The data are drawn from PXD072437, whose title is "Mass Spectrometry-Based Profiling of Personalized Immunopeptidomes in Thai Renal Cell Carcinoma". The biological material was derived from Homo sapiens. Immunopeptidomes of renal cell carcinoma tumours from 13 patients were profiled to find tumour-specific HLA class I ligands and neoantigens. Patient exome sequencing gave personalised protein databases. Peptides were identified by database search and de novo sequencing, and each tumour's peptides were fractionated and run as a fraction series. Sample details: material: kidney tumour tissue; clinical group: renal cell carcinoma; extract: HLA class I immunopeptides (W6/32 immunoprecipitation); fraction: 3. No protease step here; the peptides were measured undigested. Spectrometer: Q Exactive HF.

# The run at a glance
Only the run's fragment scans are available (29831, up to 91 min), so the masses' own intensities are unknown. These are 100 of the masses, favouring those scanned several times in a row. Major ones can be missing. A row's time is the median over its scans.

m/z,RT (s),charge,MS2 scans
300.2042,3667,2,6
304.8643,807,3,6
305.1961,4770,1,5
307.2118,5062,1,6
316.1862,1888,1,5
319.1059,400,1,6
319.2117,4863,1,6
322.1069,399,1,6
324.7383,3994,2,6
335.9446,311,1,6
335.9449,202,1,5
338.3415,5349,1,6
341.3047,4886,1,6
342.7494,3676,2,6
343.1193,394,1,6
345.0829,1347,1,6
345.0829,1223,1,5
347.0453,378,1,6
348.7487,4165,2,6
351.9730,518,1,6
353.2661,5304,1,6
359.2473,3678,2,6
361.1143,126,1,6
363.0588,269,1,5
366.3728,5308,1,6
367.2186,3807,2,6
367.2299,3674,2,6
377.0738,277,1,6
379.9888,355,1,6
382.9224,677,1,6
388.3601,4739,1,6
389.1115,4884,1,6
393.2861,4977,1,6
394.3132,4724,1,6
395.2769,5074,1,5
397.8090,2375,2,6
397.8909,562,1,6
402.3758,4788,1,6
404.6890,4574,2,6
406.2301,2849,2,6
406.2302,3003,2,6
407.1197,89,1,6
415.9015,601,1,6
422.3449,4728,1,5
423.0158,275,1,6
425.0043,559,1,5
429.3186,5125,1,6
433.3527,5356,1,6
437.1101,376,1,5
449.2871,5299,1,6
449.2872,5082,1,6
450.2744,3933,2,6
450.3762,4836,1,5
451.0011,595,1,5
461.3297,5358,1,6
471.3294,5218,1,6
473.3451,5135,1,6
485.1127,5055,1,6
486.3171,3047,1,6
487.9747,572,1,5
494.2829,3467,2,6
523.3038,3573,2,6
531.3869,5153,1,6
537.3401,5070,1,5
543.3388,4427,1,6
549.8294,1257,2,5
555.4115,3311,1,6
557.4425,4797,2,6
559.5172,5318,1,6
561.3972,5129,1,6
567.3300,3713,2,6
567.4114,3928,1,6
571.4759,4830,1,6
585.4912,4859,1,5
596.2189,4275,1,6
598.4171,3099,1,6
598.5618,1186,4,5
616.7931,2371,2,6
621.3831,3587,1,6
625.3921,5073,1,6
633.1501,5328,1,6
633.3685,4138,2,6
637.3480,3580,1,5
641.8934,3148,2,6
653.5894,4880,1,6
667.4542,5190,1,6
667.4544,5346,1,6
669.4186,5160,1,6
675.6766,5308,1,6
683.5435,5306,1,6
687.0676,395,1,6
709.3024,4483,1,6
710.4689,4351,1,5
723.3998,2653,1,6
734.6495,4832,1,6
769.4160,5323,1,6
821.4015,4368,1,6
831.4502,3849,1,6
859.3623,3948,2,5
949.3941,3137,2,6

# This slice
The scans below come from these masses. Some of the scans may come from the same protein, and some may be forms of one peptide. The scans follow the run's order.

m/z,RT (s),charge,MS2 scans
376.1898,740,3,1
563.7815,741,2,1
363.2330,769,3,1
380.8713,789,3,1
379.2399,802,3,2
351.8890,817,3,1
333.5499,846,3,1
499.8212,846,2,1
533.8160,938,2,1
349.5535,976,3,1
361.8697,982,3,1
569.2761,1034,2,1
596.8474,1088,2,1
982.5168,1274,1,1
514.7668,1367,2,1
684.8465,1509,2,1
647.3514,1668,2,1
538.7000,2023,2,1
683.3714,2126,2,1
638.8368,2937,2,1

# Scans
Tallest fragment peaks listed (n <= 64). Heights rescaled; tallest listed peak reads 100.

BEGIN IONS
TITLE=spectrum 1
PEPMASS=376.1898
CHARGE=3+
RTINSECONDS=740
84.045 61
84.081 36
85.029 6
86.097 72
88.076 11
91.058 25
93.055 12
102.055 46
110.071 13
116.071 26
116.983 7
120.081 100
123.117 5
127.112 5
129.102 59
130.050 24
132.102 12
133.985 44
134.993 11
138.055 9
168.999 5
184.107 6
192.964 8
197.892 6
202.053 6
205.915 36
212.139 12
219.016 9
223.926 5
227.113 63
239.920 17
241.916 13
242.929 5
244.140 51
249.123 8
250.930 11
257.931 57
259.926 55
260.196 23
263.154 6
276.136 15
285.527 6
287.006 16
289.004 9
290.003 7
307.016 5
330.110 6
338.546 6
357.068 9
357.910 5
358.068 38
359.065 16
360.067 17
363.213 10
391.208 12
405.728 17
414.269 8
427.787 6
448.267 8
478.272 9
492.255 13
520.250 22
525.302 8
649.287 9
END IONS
Candidates: {"SRFEEAM[+15.9949]KL": "confident, 99%"}
Assigned peaks:
imm. F: 120.081
imm. L/I: 86.097
b2-NH3: 227.113
imm. E-H2O: 84.045
b2: 244.140
imm. E: 102.055
imm. K-NH3: 84.081
y2: 260.196
b4: 520.250
a4: 492.255
b3: 391.208
y1: 132.102
a3: 363.213
b5: 649.287
y4: 478.272
y4-CH4SO: 414.269

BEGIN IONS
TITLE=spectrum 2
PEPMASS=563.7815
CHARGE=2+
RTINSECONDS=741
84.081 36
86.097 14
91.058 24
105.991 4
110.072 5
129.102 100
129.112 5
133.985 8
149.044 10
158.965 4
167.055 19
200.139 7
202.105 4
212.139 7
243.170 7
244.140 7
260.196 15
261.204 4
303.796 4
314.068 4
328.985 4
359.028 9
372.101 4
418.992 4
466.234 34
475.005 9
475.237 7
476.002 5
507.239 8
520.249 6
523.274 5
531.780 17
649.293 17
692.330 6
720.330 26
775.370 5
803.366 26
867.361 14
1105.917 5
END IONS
Same neutral mass as scan 1, at another charge and at about the same time. Shared peaks include scan 1's b2, b4, b5 and y2.
Candidates: {"SRFEEAM[+15.9949]KL": "confident, 99%"}
Assigned peaks:
imm. K-NH3: 84.081
b7-CH4SO: 803.366
b6: 720.330
b5: 649.293
precursor-CH4SO^2: 531.780
y2: 260.196
imm. L/I: 86.097
b7: 867.361
b2: 244.140
y2-NH3: 243.170
a6: 692.330
b4: 520.249
imm. R: 129.112

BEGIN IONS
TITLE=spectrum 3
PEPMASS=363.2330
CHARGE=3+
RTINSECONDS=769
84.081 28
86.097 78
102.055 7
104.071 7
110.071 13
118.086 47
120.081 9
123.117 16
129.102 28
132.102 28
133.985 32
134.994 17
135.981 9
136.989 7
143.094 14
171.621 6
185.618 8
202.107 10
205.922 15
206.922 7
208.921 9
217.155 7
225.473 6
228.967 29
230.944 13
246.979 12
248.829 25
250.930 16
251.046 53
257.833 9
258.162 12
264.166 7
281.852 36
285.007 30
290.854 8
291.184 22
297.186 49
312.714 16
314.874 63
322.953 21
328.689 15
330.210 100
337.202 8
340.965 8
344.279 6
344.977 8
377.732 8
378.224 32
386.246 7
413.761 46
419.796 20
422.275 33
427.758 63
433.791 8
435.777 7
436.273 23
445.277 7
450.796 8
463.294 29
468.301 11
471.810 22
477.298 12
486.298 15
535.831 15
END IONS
Candidates: {"GRRFRVVVV": "probable, 90%"}
Assigned peaks:
b7-NH3^2: 427.758
y1: 118.086
b6-NH3^2: 378.224
b7^2: 436.273
b5-NH3^2: 328.689
b8-NH3^2: 477.298
imm. F: 120.081
b3^2: 185.618
b6-H2O^2: 377.732
b5^2: 337.202
y2: 217.155

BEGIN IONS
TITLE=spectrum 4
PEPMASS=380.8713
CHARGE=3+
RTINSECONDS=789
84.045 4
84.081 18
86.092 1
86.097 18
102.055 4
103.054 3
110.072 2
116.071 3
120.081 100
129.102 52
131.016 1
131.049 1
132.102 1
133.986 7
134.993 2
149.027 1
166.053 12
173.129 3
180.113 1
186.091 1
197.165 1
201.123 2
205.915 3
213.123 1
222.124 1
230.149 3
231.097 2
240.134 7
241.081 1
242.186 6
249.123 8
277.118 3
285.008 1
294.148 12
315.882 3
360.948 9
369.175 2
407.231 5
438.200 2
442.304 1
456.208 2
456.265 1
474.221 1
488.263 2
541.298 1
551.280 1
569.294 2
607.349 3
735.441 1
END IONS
Candidates: {"FEEKSIIKM[+15.9949]": "confident, 99%"}
Assigned peaks:
imm. F: 120.081
imm. K-NH3: 84.081
imm. L/I: 86.097
y2: 294.148
y1: 166.053
a2: 249.123
internal IK: 242.186
y3: 407.231
imm. E: 102.055
imm. E-H2O: 84.045
y5: 607.349
y2-CH4SO: 230.149
b2: 277.118
internal SI-CO: 173.129
internal SI: 201.123
y8-H2O^2: 488.263
internal KSII: 442.304
y6: 735.441
internal EEKS: 474.221

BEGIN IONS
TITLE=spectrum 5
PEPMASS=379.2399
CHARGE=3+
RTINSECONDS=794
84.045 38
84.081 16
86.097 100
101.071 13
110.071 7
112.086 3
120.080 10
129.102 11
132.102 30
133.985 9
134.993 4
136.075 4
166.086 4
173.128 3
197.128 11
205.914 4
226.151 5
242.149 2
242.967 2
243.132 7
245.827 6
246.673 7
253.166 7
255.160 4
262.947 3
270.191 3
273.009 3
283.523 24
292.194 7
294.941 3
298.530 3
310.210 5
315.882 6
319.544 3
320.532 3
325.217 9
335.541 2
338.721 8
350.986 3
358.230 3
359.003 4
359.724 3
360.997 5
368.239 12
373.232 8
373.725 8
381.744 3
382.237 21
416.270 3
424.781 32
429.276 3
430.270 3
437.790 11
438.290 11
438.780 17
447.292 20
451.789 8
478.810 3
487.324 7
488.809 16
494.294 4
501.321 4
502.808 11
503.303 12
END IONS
Candidates: {"LRLHRSLQL": "confident, 99%"}
Assigned peaks:
imm. L/I: 86.097
imm. Q-NH3: 84.045
y1: 132.102
b6^2: 382.237
b7^2: 438.780
imm. Q: 101.071
b4-NH3: 503.303
b8^2: 502.808
precursor-H2O^3: 373.232
b6-NH3^2: 373.725
b5^2: 338.721
imm. H: 110.071
y2-NH3: 243.132
b2-NH3: 253.166
b8-NH3^2: 494.294
b2: 270.191
imm. R-NH3: 112.086
b7-NH3^2: 430.270
y2-H2O: 242.149

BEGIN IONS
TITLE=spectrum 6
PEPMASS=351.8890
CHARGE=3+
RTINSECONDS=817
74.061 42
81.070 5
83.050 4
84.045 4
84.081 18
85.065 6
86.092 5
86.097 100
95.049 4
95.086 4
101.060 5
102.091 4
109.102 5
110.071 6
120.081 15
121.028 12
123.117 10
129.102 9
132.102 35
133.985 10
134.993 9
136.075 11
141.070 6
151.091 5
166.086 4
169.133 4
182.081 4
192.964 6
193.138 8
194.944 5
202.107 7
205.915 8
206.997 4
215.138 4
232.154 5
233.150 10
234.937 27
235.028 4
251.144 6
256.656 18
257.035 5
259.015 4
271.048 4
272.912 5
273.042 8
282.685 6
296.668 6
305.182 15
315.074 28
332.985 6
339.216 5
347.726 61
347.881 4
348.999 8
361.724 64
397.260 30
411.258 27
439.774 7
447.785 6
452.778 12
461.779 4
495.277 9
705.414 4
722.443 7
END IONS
Candidates: {"RRAQPLVTL": "confident, 99%"}
Assigned peaks:
imm. L/I: 86.097
b6^2: 361.724
imm. T: 74.061
y1: 132.102
b7^2: 411.258
b4^2: 256.656
b5^2: 305.182
b8-H2O^2: 452.778
y2: 233.150
b4-NH3: 495.277
b6: 722.443
b5-NH3^2: 296.668
b6-NH3: 705.414
y2-H2O: 215.138
b8^2: 461.779
imm. Q-NH3: 84.045

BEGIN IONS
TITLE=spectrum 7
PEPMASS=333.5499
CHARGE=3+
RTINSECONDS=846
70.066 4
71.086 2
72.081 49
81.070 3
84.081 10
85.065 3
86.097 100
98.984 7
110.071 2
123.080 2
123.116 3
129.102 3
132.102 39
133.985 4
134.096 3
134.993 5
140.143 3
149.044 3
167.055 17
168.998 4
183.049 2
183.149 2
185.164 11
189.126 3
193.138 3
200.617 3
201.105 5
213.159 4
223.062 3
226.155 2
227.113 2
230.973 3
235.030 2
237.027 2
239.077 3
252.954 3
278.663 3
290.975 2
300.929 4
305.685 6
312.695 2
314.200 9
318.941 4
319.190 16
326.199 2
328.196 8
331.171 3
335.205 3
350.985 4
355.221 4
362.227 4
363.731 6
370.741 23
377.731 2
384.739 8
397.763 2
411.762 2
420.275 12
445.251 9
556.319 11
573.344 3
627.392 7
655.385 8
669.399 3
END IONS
Candidates: {"SRSPKVLVL": "confident, 98%"}
Assigned peaks:
imm. L/I: 86.097
imm. V: 72.081
y1: 132.102
b6-H2O^2: 319.190
b5: 556.319
imm. K-NH3: 84.081
b6^2: 328.196
b6: 655.385
b7^2: 384.739
a6: 627.392
imm. P: 70.066
y2-H2O: 213.159
b3: 331.171
b5^2: 278.663
b2-NH3: 227.113
internal PK: 226.155

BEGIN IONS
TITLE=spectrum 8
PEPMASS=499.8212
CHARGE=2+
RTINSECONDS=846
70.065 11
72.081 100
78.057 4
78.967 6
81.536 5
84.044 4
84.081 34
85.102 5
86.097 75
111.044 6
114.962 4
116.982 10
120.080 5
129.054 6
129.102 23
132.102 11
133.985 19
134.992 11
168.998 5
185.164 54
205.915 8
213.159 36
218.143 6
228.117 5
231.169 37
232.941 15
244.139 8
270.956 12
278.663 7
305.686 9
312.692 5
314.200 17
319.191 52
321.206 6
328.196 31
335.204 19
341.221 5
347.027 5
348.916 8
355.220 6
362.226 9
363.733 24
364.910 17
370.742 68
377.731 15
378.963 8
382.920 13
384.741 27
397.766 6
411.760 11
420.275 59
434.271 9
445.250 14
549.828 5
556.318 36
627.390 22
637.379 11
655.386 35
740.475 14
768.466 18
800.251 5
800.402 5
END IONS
Same neutral mass as scan 7, at another charge and at about the same time. The peaks in common include scan 7's b5, b5^2, b6, b6^2, b7^2 and y1.
Candidates: {"SRSPKVLVL": "probable, 95%"}
Assigned peaks:
imm. V: 72.081
imm. L/I: 86.097
b6-H2O^2: 319.191
y2: 231.169
y2-H2O: 213.159
b5: 556.318
b6: 655.386
imm. K-NH3: 84.081
b6^2: 328.196
b7^2: 384.741
a6: 627.390
b7: 768.466
a7: 740.475
imm. P: 70.065
y1: 132.102
b6-H2O: 637.379
b8^2: 434.271
b2: 244.139
b5^2: 278.663

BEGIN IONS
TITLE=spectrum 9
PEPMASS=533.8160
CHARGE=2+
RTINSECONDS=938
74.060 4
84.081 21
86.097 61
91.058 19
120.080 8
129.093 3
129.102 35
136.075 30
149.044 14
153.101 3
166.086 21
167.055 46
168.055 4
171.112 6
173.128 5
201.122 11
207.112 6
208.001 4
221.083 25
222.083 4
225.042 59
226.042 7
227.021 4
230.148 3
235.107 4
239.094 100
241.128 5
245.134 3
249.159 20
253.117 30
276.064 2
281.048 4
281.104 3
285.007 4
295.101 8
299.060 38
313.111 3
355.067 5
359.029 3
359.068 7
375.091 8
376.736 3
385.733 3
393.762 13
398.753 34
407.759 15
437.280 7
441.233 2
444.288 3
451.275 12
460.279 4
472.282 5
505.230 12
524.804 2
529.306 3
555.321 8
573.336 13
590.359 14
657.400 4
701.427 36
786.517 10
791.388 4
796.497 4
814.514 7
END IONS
Candidates: {"TRTITKLSF": "confident, 98%"}
Assigned peaks:
imm. L/I: 86.097
b6: 701.427
b7-H2O^2: 398.753
y2: 253.117
imm. K-NH3: 84.081
y1: 166.086
b7^2: 407.759
b5: 573.336
b8^2: 451.275
a7: 786.517
imm. F: 120.080
b5-H2O: 555.321
b7: 814.514
b2-NH3: 241.128
b4: 472.282
b7-H2O: 796.497
y2-H2O: 235.107
a1: 74.060
a4: 444.288
precursor-H2O^2: 524.804

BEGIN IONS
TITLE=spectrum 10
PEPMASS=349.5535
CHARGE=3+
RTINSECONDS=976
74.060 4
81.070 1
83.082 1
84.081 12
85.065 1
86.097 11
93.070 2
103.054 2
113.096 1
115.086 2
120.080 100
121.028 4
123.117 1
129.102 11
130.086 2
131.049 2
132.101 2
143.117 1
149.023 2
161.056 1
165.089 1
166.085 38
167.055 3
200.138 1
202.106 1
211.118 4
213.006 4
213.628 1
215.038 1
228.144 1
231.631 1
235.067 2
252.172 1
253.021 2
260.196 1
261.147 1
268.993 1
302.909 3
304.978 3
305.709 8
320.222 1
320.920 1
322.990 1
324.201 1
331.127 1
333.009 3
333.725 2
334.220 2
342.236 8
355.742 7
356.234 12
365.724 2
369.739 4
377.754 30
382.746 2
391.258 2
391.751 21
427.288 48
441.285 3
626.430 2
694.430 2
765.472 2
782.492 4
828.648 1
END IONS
Candidates: {"ARIIRTAVF": "confident, 99%"}
Assigned peaks:
imm. F: 120.080
y1: 166.085
b7^2: 391.751
b6^2: 356.234
imm. L/I: 86.097
b5^2: 305.709
b2-NH3: 211.118
b7: 782.492
imm. T: 74.060
b8^2: 441.285
b6-NH3: 694.430
b7-H2O^2: 382.746
b7-NH3: 765.472
b2: 228.144
b3-NH3: 324.201

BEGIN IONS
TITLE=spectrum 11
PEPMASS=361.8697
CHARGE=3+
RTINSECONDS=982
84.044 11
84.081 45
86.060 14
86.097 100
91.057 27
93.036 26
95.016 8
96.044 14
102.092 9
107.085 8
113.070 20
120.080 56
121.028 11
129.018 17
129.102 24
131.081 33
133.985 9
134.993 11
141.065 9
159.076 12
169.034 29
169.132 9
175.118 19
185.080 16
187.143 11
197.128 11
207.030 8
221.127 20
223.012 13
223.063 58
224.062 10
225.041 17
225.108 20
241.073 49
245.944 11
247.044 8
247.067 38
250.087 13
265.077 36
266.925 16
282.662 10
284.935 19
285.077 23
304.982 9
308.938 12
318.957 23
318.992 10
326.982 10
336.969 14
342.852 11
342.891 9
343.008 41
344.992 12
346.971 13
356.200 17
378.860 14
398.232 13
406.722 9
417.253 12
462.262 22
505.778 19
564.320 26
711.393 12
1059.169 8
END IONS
Candidates: {"GTLTFFKNR": "confident, 99%"}
Assigned peaks:
imm. L/I: 86.097
imm. F: 120.080
imm. K-NH3: 84.081
a2: 131.081
y4: 564.320
y1: 175.118
y5^2: 356.200
y3: 417.253
b2: 159.076
y5: 711.393
y4^2: 282.662
b2-H2O: 141.065
y6^2: 406.722

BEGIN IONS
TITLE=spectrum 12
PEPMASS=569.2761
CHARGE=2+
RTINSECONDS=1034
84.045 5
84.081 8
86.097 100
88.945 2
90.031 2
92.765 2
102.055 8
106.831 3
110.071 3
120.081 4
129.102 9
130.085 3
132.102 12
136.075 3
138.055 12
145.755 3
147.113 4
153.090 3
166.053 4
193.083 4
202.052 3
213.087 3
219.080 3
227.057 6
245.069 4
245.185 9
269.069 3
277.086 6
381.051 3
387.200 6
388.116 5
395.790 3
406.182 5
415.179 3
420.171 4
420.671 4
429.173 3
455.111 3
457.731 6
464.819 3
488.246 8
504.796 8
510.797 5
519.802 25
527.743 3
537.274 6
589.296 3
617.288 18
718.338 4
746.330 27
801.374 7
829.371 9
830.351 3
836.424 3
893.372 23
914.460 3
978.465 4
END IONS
Candidates: {"RETTEEM[+15.9949]LL": "confident, 99%"}
Assigned peaks:
imm. L/I: 86.097
b6: 746.330
b7: 893.372
b5: 617.288
y1: 132.102
y2: 245.185
b7-CH4SO: 829.371
imm. E: 102.055
b4: 488.246
b3: 387.200
internal EM[+15.9949]: 277.086
precursor-CH4SO^2: 537.274
imm. E-H2O: 84.045
a6: 718.338
a5: 589.296

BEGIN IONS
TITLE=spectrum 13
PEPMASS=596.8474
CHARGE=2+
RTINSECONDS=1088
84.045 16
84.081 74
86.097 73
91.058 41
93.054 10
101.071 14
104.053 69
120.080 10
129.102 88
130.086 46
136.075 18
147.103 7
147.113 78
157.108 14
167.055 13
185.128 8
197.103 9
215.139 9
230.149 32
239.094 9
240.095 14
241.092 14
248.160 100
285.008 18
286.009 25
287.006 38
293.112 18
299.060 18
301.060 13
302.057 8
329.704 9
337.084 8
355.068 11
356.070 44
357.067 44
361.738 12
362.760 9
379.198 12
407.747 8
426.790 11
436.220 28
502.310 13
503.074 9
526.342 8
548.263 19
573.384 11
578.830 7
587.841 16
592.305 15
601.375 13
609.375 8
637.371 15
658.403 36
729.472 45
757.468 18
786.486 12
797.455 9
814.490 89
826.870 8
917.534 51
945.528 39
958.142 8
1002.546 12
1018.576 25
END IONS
Candidates: {"RVFVVGVGMTK": "confident, 99%"}
Assigned peaks:
y2: 248.160
b8: 814.490
y1-H2O: 129.102
y1: 147.113
imm. K-NH3: 84.081
imm. M: 104.053
a9: 917.534
y1-NH3: 130.086
a7: 729.472
b9: 945.528
b6: 658.403
y2-H2O: 230.149
y4: 436.220
y10-H2O: 1018.576
b7: 757.468
precursor-H2O^2: 587.841
y6: 592.305
b5: 601.375
b4: 502.310
y3: 379.198
a5: 573.384
imm. F: 120.080
b6^2: 329.704
b8-NH3: 797.455
b8^2: 407.747

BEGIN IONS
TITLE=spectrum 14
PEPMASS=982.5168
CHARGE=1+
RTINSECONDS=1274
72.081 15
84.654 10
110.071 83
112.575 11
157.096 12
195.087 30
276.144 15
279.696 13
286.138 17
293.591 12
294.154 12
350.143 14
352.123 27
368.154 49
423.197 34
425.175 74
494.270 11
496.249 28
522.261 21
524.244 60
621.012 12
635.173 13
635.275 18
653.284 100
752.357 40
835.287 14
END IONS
Candidates: {"TEHGVEVVL": "confident, 99%"}
Assigned peaks:
b6: 653.284
imm. H: 110.071
b4: 425.175
b5: 524.244
b3: 368.154
b7: 752.357
internal EHGV: 423.197
internal HG: 195.087
a5: 496.249
b6-H2O: 635.275
internal GVE: 286.138
imm. V: 72.081
internal HGV: 294.154
internal GV: 157.096

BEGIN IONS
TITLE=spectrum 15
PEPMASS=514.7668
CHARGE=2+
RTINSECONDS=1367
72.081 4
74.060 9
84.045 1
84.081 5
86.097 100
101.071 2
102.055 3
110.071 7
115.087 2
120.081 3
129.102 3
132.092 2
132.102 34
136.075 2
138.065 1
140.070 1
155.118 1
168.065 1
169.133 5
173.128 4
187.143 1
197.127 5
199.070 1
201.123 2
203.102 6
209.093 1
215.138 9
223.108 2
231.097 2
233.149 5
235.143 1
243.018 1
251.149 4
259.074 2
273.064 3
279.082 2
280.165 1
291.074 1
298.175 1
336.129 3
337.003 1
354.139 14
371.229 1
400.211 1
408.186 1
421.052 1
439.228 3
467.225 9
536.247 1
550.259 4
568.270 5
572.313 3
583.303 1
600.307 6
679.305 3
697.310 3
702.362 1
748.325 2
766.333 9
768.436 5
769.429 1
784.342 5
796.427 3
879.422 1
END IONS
Candidates: {"SEHLTESIL": "confident, 99%"}
Assigned peaks:
imm. L/I: 86.097
y1: 132.102
b3: 354.139
b4: 467.225
b7-H2O: 766.333
internal LT: 215.138
imm. T: 74.060
imm. H: 110.071
internal TE-CO: 203.102
b7: 784.342
b5: 568.270
internal LT-H2O: 197.127
b5-H2O: 550.259
internal SI-CO: 173.128
internal HL: 251.149
b6-H2O: 679.305
b3-H2O: 336.129
b6: 697.310
imm. E: 102.055
a4: 439.228
internal TE: 231.097
internal SI: 201.123
b2-H2O: 199.070
b8-H2O: 879.422
imm. E-H2O: 84.045
internal LT-CO: 187.143

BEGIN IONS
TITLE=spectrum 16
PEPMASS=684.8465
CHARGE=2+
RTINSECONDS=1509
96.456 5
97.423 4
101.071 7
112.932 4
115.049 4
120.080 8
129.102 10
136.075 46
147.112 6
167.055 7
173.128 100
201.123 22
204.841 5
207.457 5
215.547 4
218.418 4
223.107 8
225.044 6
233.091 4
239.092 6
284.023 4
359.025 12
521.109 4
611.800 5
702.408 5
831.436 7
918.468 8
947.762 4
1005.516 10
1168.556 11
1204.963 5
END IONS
Candidates: {"TVYSSEEAELLK": "confident, 99%"}
Assigned peaks:
a2: 173.128
imm. Y: 136.075
b2: 201.123
y10: 1168.556
y1-H2O: 129.102
y9: 1005.516
y8: 918.468
y7: 831.436
y1: 147.112
y6: 702.408

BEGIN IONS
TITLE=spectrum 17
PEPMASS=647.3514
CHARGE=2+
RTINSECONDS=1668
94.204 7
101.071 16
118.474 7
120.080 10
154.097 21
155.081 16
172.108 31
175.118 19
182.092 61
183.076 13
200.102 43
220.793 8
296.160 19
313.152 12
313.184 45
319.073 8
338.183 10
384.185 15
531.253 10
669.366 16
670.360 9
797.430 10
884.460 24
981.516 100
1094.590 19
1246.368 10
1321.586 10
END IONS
Candidates: {"QALPSQAFIYR": "confident, 99%"}
Assigned peaks:
y8: 981.516
b2-H2O: 182.092
b3: 313.184
b2: 200.102
a2: 172.108
y7: 884.460
y1: 175.118
y9: 1094.590
b3-NH3: 296.160
y5: 669.366
a1: 101.071
internal PSQA: 384.185
b2-NH3: 183.076
internal PSQ: 313.152
y6: 797.430
y2: 338.183
imm. F: 120.080
internal PSQAF: 531.253

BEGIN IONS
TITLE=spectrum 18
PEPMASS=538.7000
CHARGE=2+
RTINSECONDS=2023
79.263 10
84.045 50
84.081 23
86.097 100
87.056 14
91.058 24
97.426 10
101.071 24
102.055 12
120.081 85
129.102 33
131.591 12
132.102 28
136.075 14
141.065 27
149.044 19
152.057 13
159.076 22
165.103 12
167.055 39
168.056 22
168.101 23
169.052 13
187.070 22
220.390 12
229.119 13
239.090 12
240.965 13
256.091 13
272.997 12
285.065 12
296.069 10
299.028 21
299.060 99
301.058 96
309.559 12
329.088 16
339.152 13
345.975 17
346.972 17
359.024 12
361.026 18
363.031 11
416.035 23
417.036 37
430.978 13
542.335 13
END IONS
Candidates: unknown

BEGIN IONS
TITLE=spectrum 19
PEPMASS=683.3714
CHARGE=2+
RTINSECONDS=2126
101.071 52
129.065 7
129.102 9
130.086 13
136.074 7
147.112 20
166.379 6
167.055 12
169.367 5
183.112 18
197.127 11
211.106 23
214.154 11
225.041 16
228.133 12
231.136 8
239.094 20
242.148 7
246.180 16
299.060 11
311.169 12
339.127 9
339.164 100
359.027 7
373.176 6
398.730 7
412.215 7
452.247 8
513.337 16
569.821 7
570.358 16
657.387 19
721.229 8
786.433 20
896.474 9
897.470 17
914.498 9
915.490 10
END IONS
Candidates: unassigned

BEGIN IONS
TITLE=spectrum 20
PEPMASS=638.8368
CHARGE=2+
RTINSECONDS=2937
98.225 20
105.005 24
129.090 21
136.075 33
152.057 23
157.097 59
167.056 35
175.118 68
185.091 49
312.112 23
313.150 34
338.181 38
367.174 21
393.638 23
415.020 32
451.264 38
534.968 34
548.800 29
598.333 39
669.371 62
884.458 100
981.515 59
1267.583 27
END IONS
Compared with scan 17, this peptide measures about 17.03 Da lighter. The peaks in common include that scan's y1, y2, y5, y7 and y8.
Candidates: {"[-17.0265]-QALPSQAFIYR": "confident, 99%"}
Assigned peaks:
y7: 884.458
y1: 175.118
y5: 669.371
internal PS-CO: 157.097
y8: 981.515
internal PS: 185.091
y4: 598.333
y2: 338.181
y3: 451.264
internal PSQ: 313.150
imm. Y: 136.075

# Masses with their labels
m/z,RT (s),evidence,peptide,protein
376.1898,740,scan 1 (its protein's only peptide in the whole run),SRFEEAM[+15.9949]KL,CAMLG (rests on one peptide)
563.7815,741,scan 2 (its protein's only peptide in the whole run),SRFEEAM[+15.9949]KL,CAMLG (rests on one peptide)
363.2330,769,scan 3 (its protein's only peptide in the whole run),GRRFRVVVV,EIF2B4 (rests on one peptide)
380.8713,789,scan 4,FEEKSIIKM[+15.9949],SCP2
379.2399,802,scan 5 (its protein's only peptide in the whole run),LRLHRSLQL,IER2 (rests on one peptide)
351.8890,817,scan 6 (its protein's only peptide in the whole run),RRAQPLVTL,GLS (rests on one peptide)
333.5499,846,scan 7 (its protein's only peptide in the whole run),SRSPKVLVL,DDX50 (rests on one peptide)
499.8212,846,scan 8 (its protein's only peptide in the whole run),SRSPKVLVL,DDX50 (rests on one peptide)
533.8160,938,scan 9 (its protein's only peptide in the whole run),TRTITKLSF,A2M (rests on one peptide)
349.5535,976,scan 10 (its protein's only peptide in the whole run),ARIIRTAVF,MVP (rests on one peptide)
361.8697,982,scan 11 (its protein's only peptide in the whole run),GTLTFFKNR,SPSB3 (rests on one peptide)
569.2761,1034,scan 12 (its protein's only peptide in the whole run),RETTEEM[+15.9949]LL,DEPP1 (rests on one peptide)
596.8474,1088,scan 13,RVFVVGVGMTK,SCP2
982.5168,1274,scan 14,TEHGVEVVL,SH2D3C
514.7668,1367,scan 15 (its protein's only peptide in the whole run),SEHLTESIL,GBP4 (rests on one peptide)
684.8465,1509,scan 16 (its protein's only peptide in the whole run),TVYSSEEAELLK,KDR (rests on one peptide)
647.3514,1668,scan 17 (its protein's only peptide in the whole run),QALPSQAFIYR,FAM120B (rests on one peptide)
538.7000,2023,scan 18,no label,-
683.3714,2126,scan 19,no label,-
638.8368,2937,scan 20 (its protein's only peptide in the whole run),[-17.0265]-QALPSQAFIYR,FAM120B (rests on one peptide)

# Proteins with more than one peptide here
- Scans 4 and 13: 2 peptides of Sterol carrier protein 2 (SCP2, P22307). These scans cover residues 13-23 and 267-275 of its 547 residues.